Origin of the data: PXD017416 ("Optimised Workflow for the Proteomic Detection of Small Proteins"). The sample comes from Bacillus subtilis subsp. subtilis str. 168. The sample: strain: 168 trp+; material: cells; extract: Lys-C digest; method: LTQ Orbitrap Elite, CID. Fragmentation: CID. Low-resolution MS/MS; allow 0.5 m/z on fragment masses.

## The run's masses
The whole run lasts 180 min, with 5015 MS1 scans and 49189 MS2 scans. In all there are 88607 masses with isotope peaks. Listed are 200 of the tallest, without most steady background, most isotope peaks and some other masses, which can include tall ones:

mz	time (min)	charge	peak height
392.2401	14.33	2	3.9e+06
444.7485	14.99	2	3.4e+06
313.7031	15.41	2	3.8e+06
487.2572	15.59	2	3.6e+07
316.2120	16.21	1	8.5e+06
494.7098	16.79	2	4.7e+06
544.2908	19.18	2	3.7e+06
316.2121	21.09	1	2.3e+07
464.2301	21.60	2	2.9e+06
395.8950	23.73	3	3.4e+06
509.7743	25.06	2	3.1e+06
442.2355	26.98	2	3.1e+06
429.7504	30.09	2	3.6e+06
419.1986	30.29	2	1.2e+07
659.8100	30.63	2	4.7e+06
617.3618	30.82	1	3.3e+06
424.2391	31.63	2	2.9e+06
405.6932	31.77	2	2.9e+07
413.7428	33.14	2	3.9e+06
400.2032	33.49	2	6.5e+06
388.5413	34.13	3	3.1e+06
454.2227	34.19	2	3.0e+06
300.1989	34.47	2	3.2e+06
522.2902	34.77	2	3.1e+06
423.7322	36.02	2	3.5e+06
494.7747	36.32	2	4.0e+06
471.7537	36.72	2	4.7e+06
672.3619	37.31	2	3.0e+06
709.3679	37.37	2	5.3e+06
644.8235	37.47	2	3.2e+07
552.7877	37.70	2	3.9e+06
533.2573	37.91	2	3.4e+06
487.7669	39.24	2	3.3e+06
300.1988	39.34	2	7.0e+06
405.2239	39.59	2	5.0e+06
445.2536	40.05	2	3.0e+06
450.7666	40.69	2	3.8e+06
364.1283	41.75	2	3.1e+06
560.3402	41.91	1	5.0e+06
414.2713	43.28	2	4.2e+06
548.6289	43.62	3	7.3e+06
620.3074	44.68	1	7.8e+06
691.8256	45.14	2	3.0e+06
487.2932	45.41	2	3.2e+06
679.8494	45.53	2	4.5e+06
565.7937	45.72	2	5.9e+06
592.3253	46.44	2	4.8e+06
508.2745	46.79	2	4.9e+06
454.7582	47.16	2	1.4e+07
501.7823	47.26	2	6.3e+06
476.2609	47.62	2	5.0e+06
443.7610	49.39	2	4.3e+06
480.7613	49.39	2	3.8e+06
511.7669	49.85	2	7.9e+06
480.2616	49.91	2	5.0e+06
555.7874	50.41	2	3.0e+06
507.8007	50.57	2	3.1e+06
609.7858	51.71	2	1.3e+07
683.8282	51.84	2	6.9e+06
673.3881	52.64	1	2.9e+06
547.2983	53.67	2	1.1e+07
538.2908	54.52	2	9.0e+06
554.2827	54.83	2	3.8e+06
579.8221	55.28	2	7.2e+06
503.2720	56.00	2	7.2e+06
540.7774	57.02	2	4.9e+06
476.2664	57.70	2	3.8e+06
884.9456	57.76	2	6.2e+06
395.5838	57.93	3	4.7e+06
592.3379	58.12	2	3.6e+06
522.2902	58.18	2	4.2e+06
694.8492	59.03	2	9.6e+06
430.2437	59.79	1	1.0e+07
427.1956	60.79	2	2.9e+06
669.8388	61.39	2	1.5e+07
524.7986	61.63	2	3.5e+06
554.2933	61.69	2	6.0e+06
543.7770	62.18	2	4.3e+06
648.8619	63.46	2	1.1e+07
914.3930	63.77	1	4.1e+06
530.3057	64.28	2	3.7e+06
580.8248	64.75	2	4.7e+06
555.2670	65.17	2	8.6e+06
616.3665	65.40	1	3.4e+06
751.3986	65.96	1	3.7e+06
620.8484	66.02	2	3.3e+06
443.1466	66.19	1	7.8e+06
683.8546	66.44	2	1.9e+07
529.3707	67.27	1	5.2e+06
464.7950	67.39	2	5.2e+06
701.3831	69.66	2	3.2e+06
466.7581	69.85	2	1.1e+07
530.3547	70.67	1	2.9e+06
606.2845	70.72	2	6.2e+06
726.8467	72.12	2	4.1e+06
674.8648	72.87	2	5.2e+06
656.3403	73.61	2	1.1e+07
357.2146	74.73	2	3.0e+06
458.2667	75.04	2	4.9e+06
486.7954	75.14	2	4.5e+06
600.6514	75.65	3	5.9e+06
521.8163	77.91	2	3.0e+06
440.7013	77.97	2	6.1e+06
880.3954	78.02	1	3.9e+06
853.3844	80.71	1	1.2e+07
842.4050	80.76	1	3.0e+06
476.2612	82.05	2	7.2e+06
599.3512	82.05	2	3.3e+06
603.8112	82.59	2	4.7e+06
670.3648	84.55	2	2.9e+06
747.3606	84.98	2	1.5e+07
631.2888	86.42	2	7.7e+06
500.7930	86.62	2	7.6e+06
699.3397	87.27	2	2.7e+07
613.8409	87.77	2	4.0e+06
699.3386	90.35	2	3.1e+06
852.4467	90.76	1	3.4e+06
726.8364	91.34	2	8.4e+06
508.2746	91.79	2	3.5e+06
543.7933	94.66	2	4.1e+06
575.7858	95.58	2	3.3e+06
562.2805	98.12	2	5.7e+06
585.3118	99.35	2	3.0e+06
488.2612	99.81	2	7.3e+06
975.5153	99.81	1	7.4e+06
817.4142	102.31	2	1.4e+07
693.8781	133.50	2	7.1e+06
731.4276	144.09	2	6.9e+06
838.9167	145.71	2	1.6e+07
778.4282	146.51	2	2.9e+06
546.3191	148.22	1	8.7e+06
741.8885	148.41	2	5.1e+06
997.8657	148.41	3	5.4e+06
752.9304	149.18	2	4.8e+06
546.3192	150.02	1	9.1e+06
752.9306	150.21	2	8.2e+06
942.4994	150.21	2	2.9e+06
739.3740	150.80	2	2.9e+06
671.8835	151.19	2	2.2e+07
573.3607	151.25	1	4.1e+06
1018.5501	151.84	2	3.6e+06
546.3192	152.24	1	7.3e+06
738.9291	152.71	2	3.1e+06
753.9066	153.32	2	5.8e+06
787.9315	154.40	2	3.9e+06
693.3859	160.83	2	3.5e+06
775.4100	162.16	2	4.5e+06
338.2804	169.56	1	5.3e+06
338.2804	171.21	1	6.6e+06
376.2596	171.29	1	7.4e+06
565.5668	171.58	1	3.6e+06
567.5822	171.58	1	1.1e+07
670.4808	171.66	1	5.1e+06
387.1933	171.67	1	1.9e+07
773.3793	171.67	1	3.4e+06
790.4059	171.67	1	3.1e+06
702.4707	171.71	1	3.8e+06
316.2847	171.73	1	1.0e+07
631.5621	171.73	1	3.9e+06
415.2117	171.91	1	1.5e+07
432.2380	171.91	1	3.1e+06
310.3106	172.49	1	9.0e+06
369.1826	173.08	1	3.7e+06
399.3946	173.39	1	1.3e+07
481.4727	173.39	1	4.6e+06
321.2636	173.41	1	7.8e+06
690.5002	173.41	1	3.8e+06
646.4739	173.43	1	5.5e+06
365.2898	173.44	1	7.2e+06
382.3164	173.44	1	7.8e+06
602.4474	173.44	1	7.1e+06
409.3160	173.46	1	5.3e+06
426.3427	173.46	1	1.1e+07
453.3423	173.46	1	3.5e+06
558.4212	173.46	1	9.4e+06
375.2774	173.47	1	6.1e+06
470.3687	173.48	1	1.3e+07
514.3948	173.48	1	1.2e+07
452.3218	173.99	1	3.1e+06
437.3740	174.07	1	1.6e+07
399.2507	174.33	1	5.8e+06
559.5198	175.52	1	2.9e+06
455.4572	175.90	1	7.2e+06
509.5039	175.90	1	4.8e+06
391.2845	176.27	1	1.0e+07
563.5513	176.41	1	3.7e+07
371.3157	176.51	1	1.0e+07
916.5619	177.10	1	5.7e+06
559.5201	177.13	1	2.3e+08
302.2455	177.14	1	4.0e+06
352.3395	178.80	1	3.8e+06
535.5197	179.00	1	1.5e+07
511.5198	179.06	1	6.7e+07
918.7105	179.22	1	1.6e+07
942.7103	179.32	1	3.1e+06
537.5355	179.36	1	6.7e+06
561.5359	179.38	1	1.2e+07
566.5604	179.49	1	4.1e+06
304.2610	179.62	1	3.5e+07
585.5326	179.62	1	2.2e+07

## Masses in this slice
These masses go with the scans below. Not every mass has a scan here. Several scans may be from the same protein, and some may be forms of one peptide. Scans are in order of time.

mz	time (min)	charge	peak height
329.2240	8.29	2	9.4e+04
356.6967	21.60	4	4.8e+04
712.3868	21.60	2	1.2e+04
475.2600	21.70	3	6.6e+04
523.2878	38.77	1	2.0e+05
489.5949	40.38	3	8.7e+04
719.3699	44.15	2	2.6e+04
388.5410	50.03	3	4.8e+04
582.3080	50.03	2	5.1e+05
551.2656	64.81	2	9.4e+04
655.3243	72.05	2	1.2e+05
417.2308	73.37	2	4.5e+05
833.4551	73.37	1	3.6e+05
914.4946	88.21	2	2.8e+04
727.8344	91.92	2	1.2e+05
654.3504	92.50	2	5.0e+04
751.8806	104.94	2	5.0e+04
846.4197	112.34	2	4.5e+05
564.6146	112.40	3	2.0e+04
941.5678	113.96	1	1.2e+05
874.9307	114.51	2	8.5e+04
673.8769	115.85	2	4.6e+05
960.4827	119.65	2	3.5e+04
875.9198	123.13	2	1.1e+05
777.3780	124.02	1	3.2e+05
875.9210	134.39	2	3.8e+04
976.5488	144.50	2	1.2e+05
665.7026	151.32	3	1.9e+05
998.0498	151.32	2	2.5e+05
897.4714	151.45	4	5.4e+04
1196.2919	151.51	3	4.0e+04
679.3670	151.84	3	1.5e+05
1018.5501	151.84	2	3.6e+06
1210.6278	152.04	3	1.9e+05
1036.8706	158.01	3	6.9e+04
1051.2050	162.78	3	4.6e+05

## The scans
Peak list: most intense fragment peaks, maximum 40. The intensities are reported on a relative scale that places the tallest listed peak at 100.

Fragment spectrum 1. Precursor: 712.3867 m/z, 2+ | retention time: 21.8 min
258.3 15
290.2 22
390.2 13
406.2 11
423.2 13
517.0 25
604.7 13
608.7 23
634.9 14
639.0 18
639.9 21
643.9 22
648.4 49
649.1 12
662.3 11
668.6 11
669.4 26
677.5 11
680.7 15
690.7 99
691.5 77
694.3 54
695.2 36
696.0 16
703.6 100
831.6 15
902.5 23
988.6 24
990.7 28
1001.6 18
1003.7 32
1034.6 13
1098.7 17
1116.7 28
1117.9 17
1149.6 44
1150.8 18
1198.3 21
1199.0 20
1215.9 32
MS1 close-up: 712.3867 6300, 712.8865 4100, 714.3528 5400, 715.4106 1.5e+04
Fragment assignments:
m/z 703.6: prec-H2O(2+)
m/z 1149.6: b11
m/z 1003.7: y9
m/z 1215.9: y11
m/z 1116.7: y10
m/z 608.7: y11(2+)
m/z 902.5: y8
m/z 643.9: y12(2+)
m/z 290.2: b3-H2O
m/z 1150.8: b11+i
m/z 1098.7: y10-H2O
m/z 831.6: y7
m/z 258.3: y2-NH3
m/z 390.2: y3
m/z 1034.6: b10
Sequences that fit:
  HAVITAVARDDQK (99%)
Protein: Lipoyl synthase (lipA, O32129)

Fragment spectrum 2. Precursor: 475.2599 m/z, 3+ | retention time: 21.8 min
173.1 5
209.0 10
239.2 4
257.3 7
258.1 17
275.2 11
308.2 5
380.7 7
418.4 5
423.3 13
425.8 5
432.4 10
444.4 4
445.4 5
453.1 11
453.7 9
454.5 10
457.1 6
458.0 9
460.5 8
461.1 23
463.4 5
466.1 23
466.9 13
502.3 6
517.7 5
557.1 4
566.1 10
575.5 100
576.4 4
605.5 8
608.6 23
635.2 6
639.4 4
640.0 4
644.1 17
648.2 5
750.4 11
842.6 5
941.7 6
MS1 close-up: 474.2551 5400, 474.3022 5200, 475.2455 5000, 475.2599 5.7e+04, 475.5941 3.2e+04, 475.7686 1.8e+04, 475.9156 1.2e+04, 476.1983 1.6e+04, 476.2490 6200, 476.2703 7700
Fragment assignments:
m/z 575.5: b11(2+)
m/z 608.6: y11(2+)
m/z 258.1: y2-NH3
m/z 644.1: y12(2+)
m/z 275.2: y2
m/z 209.0: b2
m/z 460.5: b9(2+)
m/z 257.3: y2-H2O
m/z 502.3: y9(2+)
m/z 517.7: b10(2+)
m/z 308.2: b3
m/z 639.4: b12(2+)
Sequences that fit:
  HAVITAVARDDQK (99%)
Protein: Lipoyl synthase (lipA, O32129)

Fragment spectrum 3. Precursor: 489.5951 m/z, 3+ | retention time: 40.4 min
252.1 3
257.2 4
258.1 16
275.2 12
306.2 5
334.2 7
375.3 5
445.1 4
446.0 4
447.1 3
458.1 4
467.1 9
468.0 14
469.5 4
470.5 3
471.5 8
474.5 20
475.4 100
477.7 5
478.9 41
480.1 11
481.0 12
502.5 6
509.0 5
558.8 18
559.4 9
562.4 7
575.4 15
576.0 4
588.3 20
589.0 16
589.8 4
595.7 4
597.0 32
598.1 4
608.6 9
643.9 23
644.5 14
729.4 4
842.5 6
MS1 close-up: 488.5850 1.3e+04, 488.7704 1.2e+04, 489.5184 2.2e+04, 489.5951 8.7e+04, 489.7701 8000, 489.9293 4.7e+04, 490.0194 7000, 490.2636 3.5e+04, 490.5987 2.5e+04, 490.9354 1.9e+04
Fragment assignments:
m/z 597.0: b11(2+)
m/z 643.9: y12(2+)
m/z 588.3: b11-NH3(2+) or b11-H2O(2+)
m/z 558.8: y10(2+)
m/z 258.1: y2-NH3
m/z 275.2: y2
m/z 608.6: y11(2+)
m/z 502.5: y9(2+)
m/z 257.2: y2-H2O
m/z 252.1: b2
Sequences that fit:
  [Carbamyl]-HAVITAVARDDQK (40%)
Protein: Lipoyl synthase (lipA, O32129), if the peptide is right

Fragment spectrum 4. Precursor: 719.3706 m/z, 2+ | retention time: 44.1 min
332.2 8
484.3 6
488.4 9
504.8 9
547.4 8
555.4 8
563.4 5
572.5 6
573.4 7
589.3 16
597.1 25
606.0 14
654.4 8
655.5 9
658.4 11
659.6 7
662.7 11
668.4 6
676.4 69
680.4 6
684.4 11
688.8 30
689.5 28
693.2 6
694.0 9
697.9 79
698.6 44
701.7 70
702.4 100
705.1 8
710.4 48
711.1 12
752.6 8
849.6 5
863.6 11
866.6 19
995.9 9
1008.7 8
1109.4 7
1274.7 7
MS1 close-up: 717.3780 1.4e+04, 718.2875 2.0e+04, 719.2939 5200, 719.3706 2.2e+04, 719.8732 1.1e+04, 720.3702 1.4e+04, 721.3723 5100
Fragment assignments:
m/z 710.4: prec-H2O(2+)
m/z 597.1: y10-H2O(2+)
m/z 866.6: y7
m/z 589.3: y5
m/z 606.0: y10(2+)
m/z 658.4: a6
m/z 488.4: y4
m/z 555.4: b5-NH3 or y9(2+)
m/z 752.6: y6
m/z 1274.7: b11-NH3
m/z 1109.4: y9
m/z 668.4: b6-H2O
Sequences that fit:
  LNTNENYTGLK[Carbamyl]K (70%)
  LNTNENYTGLKK[Carbamyl] (10%)
Protein: Lipoyl synthase (lipA, O32129), if the peptide is right

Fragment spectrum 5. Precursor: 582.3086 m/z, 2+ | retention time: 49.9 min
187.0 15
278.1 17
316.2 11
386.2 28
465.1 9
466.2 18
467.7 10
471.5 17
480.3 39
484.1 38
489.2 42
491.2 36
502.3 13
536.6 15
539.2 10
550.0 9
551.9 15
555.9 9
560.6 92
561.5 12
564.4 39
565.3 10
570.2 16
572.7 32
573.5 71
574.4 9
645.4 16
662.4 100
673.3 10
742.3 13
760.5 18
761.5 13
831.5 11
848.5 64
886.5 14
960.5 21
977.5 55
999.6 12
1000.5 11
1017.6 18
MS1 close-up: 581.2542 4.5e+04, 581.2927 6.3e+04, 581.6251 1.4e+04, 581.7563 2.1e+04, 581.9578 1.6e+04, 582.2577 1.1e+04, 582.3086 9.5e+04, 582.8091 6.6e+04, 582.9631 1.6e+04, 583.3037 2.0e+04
Fragment assignments:
m/z 662.4: y5
m/z 573.5: prec-H2O(2+)
m/z 848.5: y7
m/z 977.5: y8
m/z 489.2: y8(2+)
m/z 491.2: y4
m/z 960.5: y8-NH3
m/z 1017.6: b9
m/z 278.1: y2
m/z 645.4: y5-NH3 or a6
m/z 187.0: b2
m/z 886.5: b8
m/z 761.5: y6
m/z 502.3: b5
m/z 999.6: b9-H2O
m/z 831.5: y7-NH3
m/z 316.2: b3
m/z 673.3: b6
Sequences that fit:
  SVESVK[Carbamyl]NVMK (90%)
Protein: Malate dehydrogenase (mdh, P49814)

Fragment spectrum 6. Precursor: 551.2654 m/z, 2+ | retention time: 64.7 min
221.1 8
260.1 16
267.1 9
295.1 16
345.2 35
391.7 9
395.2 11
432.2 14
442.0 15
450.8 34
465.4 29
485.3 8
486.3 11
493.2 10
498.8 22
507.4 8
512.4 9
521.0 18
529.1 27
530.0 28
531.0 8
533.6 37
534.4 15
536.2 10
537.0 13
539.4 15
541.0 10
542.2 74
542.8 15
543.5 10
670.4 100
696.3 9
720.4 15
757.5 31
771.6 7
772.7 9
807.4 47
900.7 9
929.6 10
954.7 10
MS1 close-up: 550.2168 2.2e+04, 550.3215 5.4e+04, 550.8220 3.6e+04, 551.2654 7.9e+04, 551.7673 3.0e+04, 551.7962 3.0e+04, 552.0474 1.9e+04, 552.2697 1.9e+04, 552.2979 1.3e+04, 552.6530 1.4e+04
Fragment assignments:
m/z 670.4: y6
m/z 542.2: prec-H2O(2+)
m/z 345.2: y3
m/z 757.5: b6
m/z 465.4: y8(2+)
m/z 529.1: b4
m/z 432.2: b3
m/z 929.6: y8
m/z 512.4: b4-NH3
Sequences that fit:
  [Carbamyl]-EMQPDIPTK (85%)
Protein: Lipoyl synthase (lipA, O32129)

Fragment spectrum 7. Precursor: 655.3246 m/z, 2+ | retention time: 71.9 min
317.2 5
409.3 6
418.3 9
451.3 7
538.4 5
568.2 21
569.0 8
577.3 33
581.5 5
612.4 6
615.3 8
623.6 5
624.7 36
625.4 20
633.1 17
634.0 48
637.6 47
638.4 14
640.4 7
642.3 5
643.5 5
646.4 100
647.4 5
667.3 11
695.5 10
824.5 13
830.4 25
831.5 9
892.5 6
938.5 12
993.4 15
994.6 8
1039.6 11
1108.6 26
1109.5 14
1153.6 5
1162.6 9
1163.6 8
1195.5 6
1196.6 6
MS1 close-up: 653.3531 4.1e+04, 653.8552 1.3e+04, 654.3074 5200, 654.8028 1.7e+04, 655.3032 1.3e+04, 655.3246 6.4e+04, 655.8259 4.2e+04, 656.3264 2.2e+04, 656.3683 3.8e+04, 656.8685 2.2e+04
Fragment assignments:
m/z 646.4: prec-H2O(2+)
m/z 577.3: y10(2+)
m/z 993.4: b8
m/z 824.5: y7
m/z 938.5: y8
m/z 1039.6: y9
m/z 695.5: y6
m/z 418.3: y4
m/z 994.6: b8+i
m/z 615.3: b5
m/z 892.5: b7
m/z 317.2: y3
m/z 1153.6: y10
m/z 581.5: y5
Sequences that fit:
  [Carbamyl]-LNTNENYTGLK (90%)
Protein: Lipoyl synthase (lipA, O32129)

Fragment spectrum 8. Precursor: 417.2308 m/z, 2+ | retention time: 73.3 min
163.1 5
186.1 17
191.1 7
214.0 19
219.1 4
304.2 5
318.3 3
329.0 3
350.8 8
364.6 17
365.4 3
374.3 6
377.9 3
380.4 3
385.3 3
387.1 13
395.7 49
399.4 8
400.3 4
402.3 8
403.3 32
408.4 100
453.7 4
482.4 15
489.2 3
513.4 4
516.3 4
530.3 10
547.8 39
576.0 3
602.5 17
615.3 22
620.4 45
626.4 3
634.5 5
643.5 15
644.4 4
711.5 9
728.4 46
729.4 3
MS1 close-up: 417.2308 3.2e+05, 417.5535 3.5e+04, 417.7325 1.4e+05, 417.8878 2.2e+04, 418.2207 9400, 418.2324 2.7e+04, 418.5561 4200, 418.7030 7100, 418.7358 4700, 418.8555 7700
Fragment assignments:
m/z 408.4: prec-H2O(2+)
m/z 728.4: b6
m/z 620.4: y5
m/z 615.3: b5
m/z 214.0: b2
m/z 186.1: a2
m/z 364.6: b6(2+)
m/z 602.5: y5-H2O
m/z 711.5: b6-NH3
m/z 516.3: b4
m/z 219.1: y2
m/z 318.3: y3
m/z 489.2: y4
m/z 729.4: b6+i
Sequences that fit:
  NVMK[Carbamyl]VLS (85%)
Protein: Malate dehydrogenase (mdh, P49814)

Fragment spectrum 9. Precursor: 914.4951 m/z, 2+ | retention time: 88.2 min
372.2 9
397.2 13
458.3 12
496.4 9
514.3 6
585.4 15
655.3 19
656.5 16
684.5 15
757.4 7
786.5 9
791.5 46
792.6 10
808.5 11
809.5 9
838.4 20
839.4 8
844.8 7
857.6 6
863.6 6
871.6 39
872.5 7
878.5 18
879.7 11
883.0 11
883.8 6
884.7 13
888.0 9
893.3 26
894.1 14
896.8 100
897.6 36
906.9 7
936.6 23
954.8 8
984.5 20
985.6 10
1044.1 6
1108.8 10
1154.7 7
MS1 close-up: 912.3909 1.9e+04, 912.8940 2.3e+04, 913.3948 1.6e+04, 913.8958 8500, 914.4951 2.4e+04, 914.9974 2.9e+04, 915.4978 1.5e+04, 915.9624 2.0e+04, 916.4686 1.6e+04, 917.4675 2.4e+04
Fragment assignments:
m/z 984.5: b11
m/z 656.5: y6
m/z 684.5: b7
m/z 585.4: b6
m/z 397.2: b4-H2O
m/z 458.3: y4
m/z 985.6: b11+i
m/z 496.4: b5-H2O
m/z 1154.7: b13-H2O
m/z 514.3: b5
Sequences that fit:
  [Carbamyl]-GVNTVAVTAGASTPTPITK (40%)
Protein: 4-hydroxy-3-methylbut-2-enyl diphosphate reductase (ispH, P54473), if the peptide is right

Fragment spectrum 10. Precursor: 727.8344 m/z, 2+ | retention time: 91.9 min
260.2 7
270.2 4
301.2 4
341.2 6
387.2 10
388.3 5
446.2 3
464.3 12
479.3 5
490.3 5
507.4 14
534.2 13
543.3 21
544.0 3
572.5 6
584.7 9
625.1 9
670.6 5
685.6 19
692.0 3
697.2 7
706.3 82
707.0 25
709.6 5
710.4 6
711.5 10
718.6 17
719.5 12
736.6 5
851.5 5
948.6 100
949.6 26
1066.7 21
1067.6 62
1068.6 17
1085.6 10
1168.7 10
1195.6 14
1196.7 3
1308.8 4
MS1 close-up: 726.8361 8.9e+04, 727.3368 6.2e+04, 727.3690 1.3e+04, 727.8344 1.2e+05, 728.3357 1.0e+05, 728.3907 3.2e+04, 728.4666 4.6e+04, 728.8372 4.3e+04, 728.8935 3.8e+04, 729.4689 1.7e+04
Fragment assignments:
m/z 948.6: y8
m/z 1067.6: y9-H2O
m/z 949.6: y8+i
m/z 1066.7: b8
m/z 543.3: y9(2+)
m/z 1068.6: y9-H2O+i
m/z 507.4: b3
m/z 1195.6: b9
m/z 1085.6: y9
m/z 625.1: y10(2+)
m/z 260.2: y2
m/z 479.3: a3
m/z 736.6: y6
m/z 851.5: y7
m/z 1308.8: b10
m/z 1196.7: b9+i
Sequences that fit:
  [Carbamyl]-YYHPDEFAELK (85%)
Protein: Lipoyl synthase (lipA, O32129)

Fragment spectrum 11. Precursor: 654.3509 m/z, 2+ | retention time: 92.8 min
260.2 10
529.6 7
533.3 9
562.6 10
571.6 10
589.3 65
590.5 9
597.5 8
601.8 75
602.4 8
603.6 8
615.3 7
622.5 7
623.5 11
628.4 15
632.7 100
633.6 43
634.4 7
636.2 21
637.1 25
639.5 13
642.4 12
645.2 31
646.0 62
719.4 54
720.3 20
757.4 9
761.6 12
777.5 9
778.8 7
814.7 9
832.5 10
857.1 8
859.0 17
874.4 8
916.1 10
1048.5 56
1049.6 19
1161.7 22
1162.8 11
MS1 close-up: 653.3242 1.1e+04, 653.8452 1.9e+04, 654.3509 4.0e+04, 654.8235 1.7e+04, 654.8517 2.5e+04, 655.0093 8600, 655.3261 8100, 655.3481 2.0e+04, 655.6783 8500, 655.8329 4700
Fragment assignments:
m/z 589.3: y5
m/z 1048.5: b9
m/z 719.4: b6
m/z 645.2: prec-H2O(2+)
m/z 1161.7: b10
m/z 720.3: b6+i
m/z 1049.6: b9+i
m/z 761.6: y7
m/z 1162.8: b10+i
m/z 260.2: y2 or b2-H2O
m/z 832.5: b7
m/z 590.5: y5+i
m/z 874.4: y8
m/z 597.5: y10(2+)
Sequences that fit:
  [Carbamyl]-AYRIGDLSELK (75%)
Protein: 4-hydroxy-3-methylbut-2-enyl diphosphate reductase (ispH, P54473), if the peptide is right

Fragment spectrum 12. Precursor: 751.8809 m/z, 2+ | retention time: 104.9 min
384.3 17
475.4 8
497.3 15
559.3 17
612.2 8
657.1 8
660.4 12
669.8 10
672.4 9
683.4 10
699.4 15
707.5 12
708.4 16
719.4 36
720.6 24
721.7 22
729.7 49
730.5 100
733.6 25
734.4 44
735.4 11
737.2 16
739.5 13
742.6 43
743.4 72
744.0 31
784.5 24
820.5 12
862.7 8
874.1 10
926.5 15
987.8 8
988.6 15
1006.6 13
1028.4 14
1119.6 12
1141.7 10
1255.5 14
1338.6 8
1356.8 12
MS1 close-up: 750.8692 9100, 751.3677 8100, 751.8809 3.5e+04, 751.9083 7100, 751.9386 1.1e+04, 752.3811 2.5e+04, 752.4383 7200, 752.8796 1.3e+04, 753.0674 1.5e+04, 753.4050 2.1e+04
Fragment assignments:
m/z 742.6: prec-H2O(2+)
m/z 719.4: y6
m/z 784.5: b8
m/z 384.3: b4
m/z 559.3: y5
m/z 497.3: b5
m/z 926.5: b9-H2O
m/z 1255.5: b12
m/z 1006.6: y9
m/z 1119.6: y10
m/z 1356.8: b13
m/z 820.5: y7
m/z 683.4: b7
m/z 612.2: b6
m/z 1338.6: b13-H2O
Sequences that fit:
  [Carbamyl]-GLVAIDATC[Carbamidomethyl]PDVTK (85%)
Protein: 4-hydroxy-3-methylbut-2-enyl diphosphate reductase (ispH, P54473)

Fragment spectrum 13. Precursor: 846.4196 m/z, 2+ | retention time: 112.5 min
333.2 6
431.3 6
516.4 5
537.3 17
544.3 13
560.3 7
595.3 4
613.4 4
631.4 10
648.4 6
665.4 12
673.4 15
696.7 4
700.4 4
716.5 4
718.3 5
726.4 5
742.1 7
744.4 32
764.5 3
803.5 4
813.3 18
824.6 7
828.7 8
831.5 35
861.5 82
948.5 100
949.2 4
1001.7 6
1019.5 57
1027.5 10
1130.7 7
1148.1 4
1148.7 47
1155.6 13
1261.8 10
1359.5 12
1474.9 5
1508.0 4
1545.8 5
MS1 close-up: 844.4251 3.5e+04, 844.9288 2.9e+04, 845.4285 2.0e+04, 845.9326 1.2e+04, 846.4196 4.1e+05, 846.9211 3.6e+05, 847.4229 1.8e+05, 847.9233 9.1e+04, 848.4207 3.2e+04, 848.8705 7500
Fragment assignments:
m/z 948.5: y9
m/z 861.5: y8
m/z 1019.5: y10
m/z 1148.7: y11
m/z 831.5: b8
m/z 744.4: b7
m/z 813.3: b8-H2O
m/z 537.3: y5
m/z 673.4: b6
m/z 544.3: b5
m/z 1155.6: b11
m/z 665.4: y6
m/z 1359.5: b13
m/z 1261.8: y12
m/z 631.4: y12(2+)
m/z 1027.5: b10
m/z 1130.7: y11-H2O
m/z 333.2: y3
m/z 648.4: y6-NH3
m/z 1001.7: y10-H2O
m/z 1545.8: b15
m/z 516.4: a5
m/z 726.4: b7-H2O
m/z 1474.9: b14
m/z 803.5: a8
m/z 716.5: a7
m/z 764.5: y7
Sequences that fit:
  ALDMLEASPVQGFDAK (99%)
Protein: Malate dehydrogenase (mdh, P49814)

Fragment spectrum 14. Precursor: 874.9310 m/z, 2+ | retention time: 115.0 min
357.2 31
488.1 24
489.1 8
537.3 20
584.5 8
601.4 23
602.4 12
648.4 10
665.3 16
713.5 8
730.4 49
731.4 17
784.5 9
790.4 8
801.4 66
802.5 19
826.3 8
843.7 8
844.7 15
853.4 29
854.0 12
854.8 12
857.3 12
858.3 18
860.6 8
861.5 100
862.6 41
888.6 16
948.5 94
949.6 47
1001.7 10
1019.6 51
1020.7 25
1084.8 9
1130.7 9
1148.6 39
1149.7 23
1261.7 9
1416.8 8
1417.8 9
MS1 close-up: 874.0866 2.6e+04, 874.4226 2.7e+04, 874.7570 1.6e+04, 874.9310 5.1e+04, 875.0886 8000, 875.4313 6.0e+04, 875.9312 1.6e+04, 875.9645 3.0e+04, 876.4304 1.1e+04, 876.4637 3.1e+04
Against scan 13, the neutral mass is about 57.02 Da heavier. Recurring here: scan 13's y5, y6, y8, y9, y10, y11 and y12. Shifted by that mass: that scan's b5 to 601.4, b6 to 730.4, b7 to 801.4, b8 to 888.6, b13 to 1416.8.
Fragment assignments:
m/z 861.5: y8
m/z 948.5: y9
m/z 801.4: b7
m/z 1019.6: y10
m/z 730.4: b6
m/z 949.6: y9+i
m/z 862.6: y8+i
m/z 1148.6: y11
m/z 357.2: b3
m/z 1020.7: y10+i
m/z 1149.7: y11+i
m/z 601.4: b5
m/z 537.3: y5
m/z 802.5: b7+i
m/z 731.4: b6+i
m/z 665.3: y6
m/z 888.6: b8
m/z 648.4: y6-NH3
m/z 1261.7: y12
m/z 584.5: b5-NH3
m/z 860.6: a8
m/z 713.5: b6-NH3
m/z 1416.8: b13
Sequences that fit:
  [Carbamidomethyl]-ALDMLEASPVQGFDAK (75%)
Protein: Malate dehydrogenase (mdh, P49814), if the peptide is right

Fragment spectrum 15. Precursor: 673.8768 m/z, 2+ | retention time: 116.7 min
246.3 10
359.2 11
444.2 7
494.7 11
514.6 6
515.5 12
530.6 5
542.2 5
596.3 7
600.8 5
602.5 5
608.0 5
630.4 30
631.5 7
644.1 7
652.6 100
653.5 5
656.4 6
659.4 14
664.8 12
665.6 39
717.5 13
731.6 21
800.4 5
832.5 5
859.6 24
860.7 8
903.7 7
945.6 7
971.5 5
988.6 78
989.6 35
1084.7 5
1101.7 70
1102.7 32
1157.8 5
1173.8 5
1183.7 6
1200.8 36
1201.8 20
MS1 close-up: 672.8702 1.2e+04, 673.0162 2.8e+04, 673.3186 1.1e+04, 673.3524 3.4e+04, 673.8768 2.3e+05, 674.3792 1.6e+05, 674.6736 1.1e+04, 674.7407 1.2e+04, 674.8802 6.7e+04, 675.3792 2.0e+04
Fragment assignments:
m/z 988.6: b8
m/z 1101.7: b9
m/z 1200.8: b10
m/z 989.6: b8+i
m/z 1102.7: b9+i
m/z 630.4: b5
m/z 859.6: b7
m/z 731.6: b6
m/z 1201.8: b10+i
m/z 717.5: y6
m/z 664.8: prec-H2O(2+)
m/z 359.2: y6(2+) or y3
m/z 494.7: b8(2+)
m/z 246.3: y2
m/z 860.7: b7+i
m/z 444.2: b3
m/z 631.5: b5+i
m/z 903.7: y8
m/z 1183.7: b10-NH3
m/z 971.5: b8-NH3
m/z 530.6: y9(2+)
m/z 1173.8: y10-NH3
m/z 1084.7: b9-NH3
m/z 602.5: a5
Sequences that fit:
  [Carbamyl]-IMRSVTQEIVK (85%)
Protein: Malate dehydrogenase (mdh, P49814)

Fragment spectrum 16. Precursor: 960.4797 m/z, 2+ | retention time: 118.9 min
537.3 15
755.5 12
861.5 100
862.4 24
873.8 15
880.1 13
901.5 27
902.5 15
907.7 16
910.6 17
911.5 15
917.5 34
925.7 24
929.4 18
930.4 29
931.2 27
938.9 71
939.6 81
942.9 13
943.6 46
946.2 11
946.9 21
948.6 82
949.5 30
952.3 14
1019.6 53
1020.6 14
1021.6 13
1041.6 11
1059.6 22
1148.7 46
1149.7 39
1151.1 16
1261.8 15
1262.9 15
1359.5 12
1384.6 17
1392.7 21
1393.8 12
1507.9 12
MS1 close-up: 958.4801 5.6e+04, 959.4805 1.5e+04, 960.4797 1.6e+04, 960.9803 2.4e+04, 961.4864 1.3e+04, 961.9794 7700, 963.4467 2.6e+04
Compared with scan 13, the neutral mass is about 228.12 Da heavier. The peaks in common include scan 13's y5, y8, y9, y10, y11 and y12. Moved by the same mass: that scan's b6 to 901.5 (b8 here), b8 to 1059.6 (b10 here).
Fragment assignments:
m/z 861.5: y8
m/z 948.6: y9
m/z 1019.6: y10
m/z 1148.7: y11
m/z 1149.7: y11+i
m/z 949.5: y9+i
m/z 901.5: b8
m/z 862.4: y8+i
m/z 1059.6: b10
m/z 1392.7: y13
m/z 910.6: y17(2+)
m/z 1261.8: y12
m/z 537.3: y5
m/z 902.5: b8+i
m/z 1020.6: y10+i
m/z 755.5: b7-NH3
m/z 1393.8: y13+i
m/z 1041.6: b10-H2O
Sequences that fit:
  [Carbamyl]-GKALDMLEASPVQGFDAK (60%)
  GK[Carbamyl]ALDMLEASPVQGFDAK (20%)
Protein: Malate dehydrogenase (mdh, P49814), if the peptide is right

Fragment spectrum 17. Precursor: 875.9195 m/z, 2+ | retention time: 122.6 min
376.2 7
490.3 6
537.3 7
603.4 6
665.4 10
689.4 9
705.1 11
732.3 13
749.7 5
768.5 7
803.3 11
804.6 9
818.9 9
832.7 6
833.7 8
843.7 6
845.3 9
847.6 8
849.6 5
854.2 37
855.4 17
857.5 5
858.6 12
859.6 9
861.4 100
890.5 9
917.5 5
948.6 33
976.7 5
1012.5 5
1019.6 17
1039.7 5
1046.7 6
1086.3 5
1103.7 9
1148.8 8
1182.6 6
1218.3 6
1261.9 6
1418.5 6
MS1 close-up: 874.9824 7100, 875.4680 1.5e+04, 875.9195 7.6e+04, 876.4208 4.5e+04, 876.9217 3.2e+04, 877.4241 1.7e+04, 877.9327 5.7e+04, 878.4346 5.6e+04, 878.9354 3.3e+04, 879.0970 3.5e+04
Relative to scan 13, the neutral mass is about 59.00 Da heavier. The peaks in common include that scan's y5, y6, y8, y9, y10, y11 and y12. Shifted by that mass: that scan's b5 to 603.4, b6 to 732.3, b7 to 803.3, b8 to 890.5.
Fragment assignments:
m/z 861.4: y8
m/z 948.6: y9
m/z 1019.6: y10
m/z 732.3: b6
m/z 803.3: b7
m/z 705.1: y13(2+)
m/z 665.4: y6
m/z 890.5: b8
m/z 818.9: y15(2+)
m/z 1148.8: y11
m/z 537.3: y5
m/z 1261.9: y12
m/z 490.3: b4
m/z 843.7: y8-H2O
m/z 603.4: b5
Sequences that fit:
  [Carbamyl]-ALDM[Oxidation]LEASPVQGFDAK (90%)
Protein: Malate dehydrogenase (mdh, P49814)

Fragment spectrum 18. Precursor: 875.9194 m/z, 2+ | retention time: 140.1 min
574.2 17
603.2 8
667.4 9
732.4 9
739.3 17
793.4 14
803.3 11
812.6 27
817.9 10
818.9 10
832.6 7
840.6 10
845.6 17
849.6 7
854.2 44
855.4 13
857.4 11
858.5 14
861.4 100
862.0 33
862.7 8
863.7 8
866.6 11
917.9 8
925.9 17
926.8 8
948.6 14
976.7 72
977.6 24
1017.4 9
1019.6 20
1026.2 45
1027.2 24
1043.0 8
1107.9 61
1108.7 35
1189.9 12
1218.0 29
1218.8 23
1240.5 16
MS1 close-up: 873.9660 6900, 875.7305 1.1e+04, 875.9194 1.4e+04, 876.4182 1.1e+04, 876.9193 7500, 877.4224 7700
Fragment assignments:
m/z 861.4: y8
m/z 1019.6: y10
m/z 948.6: y9
m/z 803.3: b7
m/z 818.9: y15(2+)
m/z 732.4: b6
m/z 603.2: b5
Sequences that fit:
  [Carbamyl]-ALDM[Oxidation]LEASPVQGFDAK (40%)
Protein: Malate dehydrogenase (mdh, P49814), if the peptide is right

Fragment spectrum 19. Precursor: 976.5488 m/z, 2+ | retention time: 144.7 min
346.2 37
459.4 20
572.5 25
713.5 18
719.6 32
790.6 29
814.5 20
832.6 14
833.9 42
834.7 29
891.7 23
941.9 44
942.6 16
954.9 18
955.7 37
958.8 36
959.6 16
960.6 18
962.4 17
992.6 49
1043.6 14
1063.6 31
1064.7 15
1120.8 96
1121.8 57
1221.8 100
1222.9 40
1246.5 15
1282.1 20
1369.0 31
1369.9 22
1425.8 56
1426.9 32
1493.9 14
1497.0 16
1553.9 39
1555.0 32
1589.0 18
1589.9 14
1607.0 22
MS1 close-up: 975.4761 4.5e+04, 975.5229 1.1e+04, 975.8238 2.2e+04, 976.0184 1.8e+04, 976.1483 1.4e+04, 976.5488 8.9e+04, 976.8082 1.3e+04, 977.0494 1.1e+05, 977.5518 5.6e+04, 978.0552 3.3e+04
Fragment assignments:
m/z 1221.8: y12
m/z 1120.8: y11
m/z 1121.8: y11+i
m/z 1425.8: y14
m/z 992.6: y9
m/z 833.9: y17(2+)
m/z 1222.9: y12+i
m/z 1553.9: y16
m/z 346.2: y3
m/z 1426.9: y14+i
m/z 1555.0: y16+i
m/z 719.6: y6
m/z 1369.0: y13
m/z 1063.6: y10
m/z 790.6: y7
m/z 572.5: y5
m/z 891.7: y8
m/z 1607.0: b17
m/z 1369.9: y13+i
m/z 459.4: y4
m/z 814.5: b9-H2O
m/z 713.5: b8-H2O
m/z 960.6: b11
m/z 1589.0: b17-H2O
m/z 1497.0: y15
m/z 942.6: b11-H2O
m/z 1064.7: y10+i
m/z 1043.6: b12-H2O
m/z 1493.9: b16
m/z 1589.9: b17-H2O+i
m/z 832.6: b9
Sequences that fit:
  VSVIGAGFTGATTAFLIAQK (99%)
Protein: Malate dehydrogenase (mdh, P49814)

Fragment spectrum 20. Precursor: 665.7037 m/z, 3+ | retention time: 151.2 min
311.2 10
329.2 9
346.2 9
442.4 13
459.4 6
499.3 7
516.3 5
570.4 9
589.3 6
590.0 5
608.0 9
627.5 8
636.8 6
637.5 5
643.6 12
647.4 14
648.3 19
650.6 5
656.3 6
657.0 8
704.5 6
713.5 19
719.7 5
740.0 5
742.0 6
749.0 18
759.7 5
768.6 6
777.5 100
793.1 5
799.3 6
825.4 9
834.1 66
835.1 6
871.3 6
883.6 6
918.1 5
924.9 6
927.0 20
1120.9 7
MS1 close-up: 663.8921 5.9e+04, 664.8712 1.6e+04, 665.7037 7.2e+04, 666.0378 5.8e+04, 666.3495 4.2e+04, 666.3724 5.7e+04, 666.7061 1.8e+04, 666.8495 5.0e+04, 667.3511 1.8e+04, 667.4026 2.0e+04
Compared with scan 19, this peptide measures about 43.01 Da heavier. Recurring here: scan 19's y3, y4, y6 and y17(2+).
Fragment assignments:
m/z 777.5: y16(2+)
m/z 834.1: y17(2+)
m/z 927.0: y19(2+)
m/z 713.5: y14(2+)
m/z 749.0: y15(2+)
m/z 442.4: b4
m/z 311.2: b3-H2O
m/z 570.4: b6
m/z 329.2: b3
m/z 346.2: y3
m/z 627.5: b7
m/z 499.3: b5
m/z 459.4: y4
m/z 883.6: y18(2+)
m/z 768.6: y16-H2O(2+)
m/z 918.1: y19-H2O(2+)
m/z 719.7: y6
m/z 740.0: y15-H2O(2+)
Sequences that fit:
  [Carbamyl]-VSVIGAGFTGATTAFLIAQK (85%)
Protein: Malate dehydrogenase (mdh, P49814)

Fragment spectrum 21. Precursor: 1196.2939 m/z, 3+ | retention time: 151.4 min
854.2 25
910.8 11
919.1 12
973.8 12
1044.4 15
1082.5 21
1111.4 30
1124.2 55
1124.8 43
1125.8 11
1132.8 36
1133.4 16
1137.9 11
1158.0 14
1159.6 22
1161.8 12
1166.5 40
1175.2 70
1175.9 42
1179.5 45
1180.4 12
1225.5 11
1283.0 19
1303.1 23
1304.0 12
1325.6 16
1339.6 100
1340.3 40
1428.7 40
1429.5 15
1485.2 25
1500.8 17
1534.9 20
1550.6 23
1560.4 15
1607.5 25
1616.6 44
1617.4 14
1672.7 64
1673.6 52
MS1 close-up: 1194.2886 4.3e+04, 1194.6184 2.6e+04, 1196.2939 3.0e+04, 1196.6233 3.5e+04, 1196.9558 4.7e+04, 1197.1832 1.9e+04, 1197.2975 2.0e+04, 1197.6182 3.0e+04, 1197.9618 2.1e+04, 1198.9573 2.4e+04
Fragment assignments:
m/z 1339.6: b26(2+)
m/z 1672.7: b32(2+)
m/z 1428.7: y27(2+)
m/z 1485.2: y28(2+)
m/z 1303.1: y24(2+)
m/z 1159.6: y21(2+)
m/z 1283.0: b25(2+)
m/z 1500.8: b15
m/z 1044.4: y19(2+)
m/z 1158.0: y33(3+)
m/z 1137.9: y11
m/z 1225.5: b23(2+)
Sequences that fit:
  DVTGFVLGGHGDDMVPLVRYSYAGGIPLETLIPK (90%)
Protein: Malate dehydrogenase (mdh, P49814)

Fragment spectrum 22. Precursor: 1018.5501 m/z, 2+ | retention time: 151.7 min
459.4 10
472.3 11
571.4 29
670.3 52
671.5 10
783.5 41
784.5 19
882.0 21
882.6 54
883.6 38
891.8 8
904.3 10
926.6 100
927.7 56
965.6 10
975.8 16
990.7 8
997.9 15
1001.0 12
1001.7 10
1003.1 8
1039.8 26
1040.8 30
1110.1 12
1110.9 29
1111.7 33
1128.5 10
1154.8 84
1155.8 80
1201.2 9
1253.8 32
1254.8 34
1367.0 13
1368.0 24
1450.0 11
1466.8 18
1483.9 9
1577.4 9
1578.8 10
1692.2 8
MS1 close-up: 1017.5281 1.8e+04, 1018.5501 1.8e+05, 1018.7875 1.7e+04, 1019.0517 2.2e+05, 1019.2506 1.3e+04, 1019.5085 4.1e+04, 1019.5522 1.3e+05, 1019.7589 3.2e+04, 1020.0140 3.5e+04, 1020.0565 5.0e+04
Fragment assignments:
m/z 926.6: y8
m/z 1154.8: y10
m/z 927.7: y8+i
m/z 882.6: b8
m/z 670.3: b6
m/z 783.5: b7
m/z 883.6: b8+i
m/z 1253.8: y11
m/z 571.4: b5
m/z 1110.9: b10
m/z 1039.8: y9
m/z 784.5: b7+i
m/z 997.9: b9
m/z 1367.0: y12
m/z 472.3: b4
m/z 671.5: b6+i
m/z 459.4: y4
m/z 1692.2: b15
Sequences that fit:
  [Carbamyl]-ELADVVLVDIPQLENPTK (90%)
Protein: Malate dehydrogenase (mdh, P49814)

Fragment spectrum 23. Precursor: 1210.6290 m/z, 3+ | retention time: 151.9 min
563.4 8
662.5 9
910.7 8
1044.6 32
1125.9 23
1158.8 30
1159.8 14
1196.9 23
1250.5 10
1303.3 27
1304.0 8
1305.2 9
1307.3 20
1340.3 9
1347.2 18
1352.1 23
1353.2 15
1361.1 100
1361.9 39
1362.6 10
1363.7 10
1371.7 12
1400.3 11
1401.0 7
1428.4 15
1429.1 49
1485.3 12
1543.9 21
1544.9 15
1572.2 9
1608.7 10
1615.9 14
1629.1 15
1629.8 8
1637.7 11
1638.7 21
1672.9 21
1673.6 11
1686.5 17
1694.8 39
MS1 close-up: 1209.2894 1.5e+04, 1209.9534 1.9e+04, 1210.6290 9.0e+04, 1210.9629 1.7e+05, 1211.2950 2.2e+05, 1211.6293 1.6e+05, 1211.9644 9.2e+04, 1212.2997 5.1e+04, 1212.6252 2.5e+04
Fragment assignments:
m/z 1361.1: b26(2+)
m/z 1352.1: b26-NH3(2+) or b26-H2O(2+)
m/z 1543.9: b15
m/z 1428.4: y27(2+)
m/z 1544.9: b15+i
m/z 1371.7: y13 or y25(2+)
m/z 1637.7: b31(2+)
m/z 662.5: b6
m/z 910.7: y8
m/z 563.4: b5
Sequences that fit:
  [Carbamyl]-DVTGFVLGGHGDDMVPLVRYSYAGGIPLETLIPK (35%)
Protein: Malate dehydrogenase (mdh, P49814), if the peptide is right

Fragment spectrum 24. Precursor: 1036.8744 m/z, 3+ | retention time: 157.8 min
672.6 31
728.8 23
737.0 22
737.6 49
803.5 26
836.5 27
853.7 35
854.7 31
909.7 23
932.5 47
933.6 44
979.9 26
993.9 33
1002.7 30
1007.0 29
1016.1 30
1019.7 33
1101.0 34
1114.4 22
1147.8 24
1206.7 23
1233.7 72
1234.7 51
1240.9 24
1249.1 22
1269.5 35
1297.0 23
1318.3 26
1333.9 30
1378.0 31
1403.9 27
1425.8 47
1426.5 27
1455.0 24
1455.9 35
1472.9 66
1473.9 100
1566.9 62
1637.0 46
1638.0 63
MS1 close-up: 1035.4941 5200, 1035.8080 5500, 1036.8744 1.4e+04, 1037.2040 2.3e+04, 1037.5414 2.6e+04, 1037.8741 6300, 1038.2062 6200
Fragment assignments:
m/z 1233.7: y11
m/z 1472.9: y14
m/z 1234.7: y11+i
m/z 932.5: y8
m/z 1637.0: b17
m/z 853.7: b9
m/z 672.6: y6
m/z 836.5: b9-NH3
m/z 803.5: y7
m/z 1455.0: y14-H2O
m/z 737.0: y14(2+)
Sequences that fit:
  GGGEIVNLLGNGSAYYAPAASLTEMVEAILK (60%)
Protein: Malate dehydrogenase (mdh, P49814), if the peptide is right

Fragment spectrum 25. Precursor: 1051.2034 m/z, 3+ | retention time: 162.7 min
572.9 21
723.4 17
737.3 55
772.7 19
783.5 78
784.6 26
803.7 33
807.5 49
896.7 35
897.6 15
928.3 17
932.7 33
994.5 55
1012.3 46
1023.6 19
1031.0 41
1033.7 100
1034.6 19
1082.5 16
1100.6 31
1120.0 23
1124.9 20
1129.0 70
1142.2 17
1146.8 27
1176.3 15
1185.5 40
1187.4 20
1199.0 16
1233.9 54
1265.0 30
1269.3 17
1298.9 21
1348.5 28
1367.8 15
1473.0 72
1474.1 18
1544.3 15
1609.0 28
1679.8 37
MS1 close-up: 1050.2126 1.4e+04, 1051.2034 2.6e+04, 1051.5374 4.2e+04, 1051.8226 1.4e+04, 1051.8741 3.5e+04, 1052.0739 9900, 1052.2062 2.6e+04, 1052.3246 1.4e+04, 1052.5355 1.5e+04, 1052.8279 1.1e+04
Fragment assignments:
m/z 1033.7: y9
m/z 783.5: b8
m/z 1473.0: y14
m/z 1129.0: y22(2+)
m/z 737.3: y14(2+)
m/z 994.5: b21-H2O(2+)
m/z 1233.9: y11
m/z 1185.5: y23(2+)
m/z 1679.8: b17
m/z 896.7: b9
m/z 932.7: y8
m/z 803.7: y7
m/z 1609.0: b16
m/z 1348.5: y26(2+)
m/z 1146.8: y10
m/z 784.6: b8+i
m/z 1298.9: y25(2+)
m/z 1124.9: b12
m/z 1034.6: y9+i
m/z 772.7: y15(2+)
m/z 1474.1: y14+i
m/z 723.4: b15(2+)
m/z 897.6: b9+i
m/z 1176.3: y23-H2O(2+)
Sequences that fit:
  [Carbamyl]-GGGEIVNLLGNGSAYYAPAASLTEMVEAILK (35%)
Protein: Malate dehydrogenase (mdh, P49814), if the peptide is right

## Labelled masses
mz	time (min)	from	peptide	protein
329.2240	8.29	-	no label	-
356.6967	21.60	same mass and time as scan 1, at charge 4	HAVITAVARDDQK	lipA
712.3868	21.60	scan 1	HAVITAVARDDQK	lipA
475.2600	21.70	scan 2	HAVITAVARDDQK	lipA
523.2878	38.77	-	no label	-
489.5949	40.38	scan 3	[Carbamyl]-HAVITAVARDDQK (only a guess)	lipA, if the peptide is right
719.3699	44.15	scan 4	LNTNENYTGLK[Carbamyl]K (uncertain)	lipA, if the peptide is right
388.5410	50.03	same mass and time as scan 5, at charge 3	SVESVK[Carbamyl]NVMK	mdh
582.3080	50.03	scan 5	SVESVK[Carbamyl]NVMK	mdh
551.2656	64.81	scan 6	[Carbamyl]-EMQPDIPTK	lipA
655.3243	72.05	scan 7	[Carbamyl]-LNTNENYTGLK	lipA
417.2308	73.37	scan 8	NVMK[Carbamyl]VLS	mdh
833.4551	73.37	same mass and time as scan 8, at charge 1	NVMK[Carbamyl]VLS	mdh
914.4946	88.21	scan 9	[Carbamyl]-GVNTVAVTAGASTPTPITK (only a guess)	ispH, if the peptide is right
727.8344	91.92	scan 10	[Carbamyl]-YYHPDEFAELK	lipA
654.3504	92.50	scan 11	[Carbamyl]-AYRIGDLSELK (uncertain)	ispH, if the peptide is right
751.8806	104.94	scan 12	[Carbamyl]-GLVAIDATC[Carbamidomethyl]PDVTK	ispH
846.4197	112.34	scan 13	ALDMLEASPVQGFDAK	mdh
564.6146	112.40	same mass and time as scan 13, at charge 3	ALDMLEASPVQGFDAK	mdh
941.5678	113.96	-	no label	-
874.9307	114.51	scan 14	[Carbamidomethyl]-ALDMLEASPVQGFDAK (uncertain)	mdh, if the peptide is right
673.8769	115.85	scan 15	[Carbamyl]-IMRSVTQEIVK	mdh
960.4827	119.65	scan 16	[Carbamyl]-GKALDMLEASPVQGFDAK (uncertain)	mdh, if the peptide is right
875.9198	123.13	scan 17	[Carbamyl]-ALDM[Oxidation]LEASPVQGFDAK	mdh
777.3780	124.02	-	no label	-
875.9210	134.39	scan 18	[Carbamyl]-ALDM[Oxidation]LEASPVQGFDAK (only a guess)	mdh, if the peptide is right
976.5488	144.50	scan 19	VSVIGAGFTGATTAFLIAQK	mdh
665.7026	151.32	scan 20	[Carbamyl]-VSVIGAGFTGATTAFLIAQK	mdh
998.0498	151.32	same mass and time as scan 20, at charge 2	[Carbamyl]-VSVIGAGFTGATTAFLIAQK	mdh
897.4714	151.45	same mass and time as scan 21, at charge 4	DVTGFVLGGHGDDMVPLVRYSYAGGIPLETLIPK	mdh
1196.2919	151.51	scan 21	DVTGFVLGGHGDDMVPLVRYSYAGGIPLETLIPK	mdh
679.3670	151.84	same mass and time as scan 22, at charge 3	[Carbamyl]-ELADVVLVDIPQLENPTK	mdh
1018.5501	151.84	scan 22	[Carbamyl]-ELADVVLVDIPQLENPTK	mdh
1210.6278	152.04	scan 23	[Carbamyl]-DVTGFVLGGHGDDMVPLVRYSYAGGIPLETLIPK (only a guess)	mdh, if the peptide is right
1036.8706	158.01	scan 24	GGGEIVNLLGNGSAYYAPAASLTEMVEAILK (uncertain)	mdh, if the peptide is right
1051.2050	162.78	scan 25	[Carbamyl]-GGGEIVNLLGNGSAYYAPAASLTEMVEAILK (only a guess)	mdh, if the peptide is right

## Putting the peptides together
- Scans 1, 2, 6, 7 and 10: 4 peptides of Lipoyl synthase (lipA, O32129). These scans cover residues 18-28, 103-115, 195-203 and 250-260 of its 298 residues. Scans 3 and 4 may belong here too.
- Scans 5, 8, 13, 15, 17, 19, 20, 21 and 22: 7 peptides of Malate dehydrogenase (mdh, P49814). These scans cover residues 8-45, 48-63, 103-113, 171-204 and 300-312 of its 312 residues. Scans 14, 16, 18, 23, 24 and 25 may belong here too.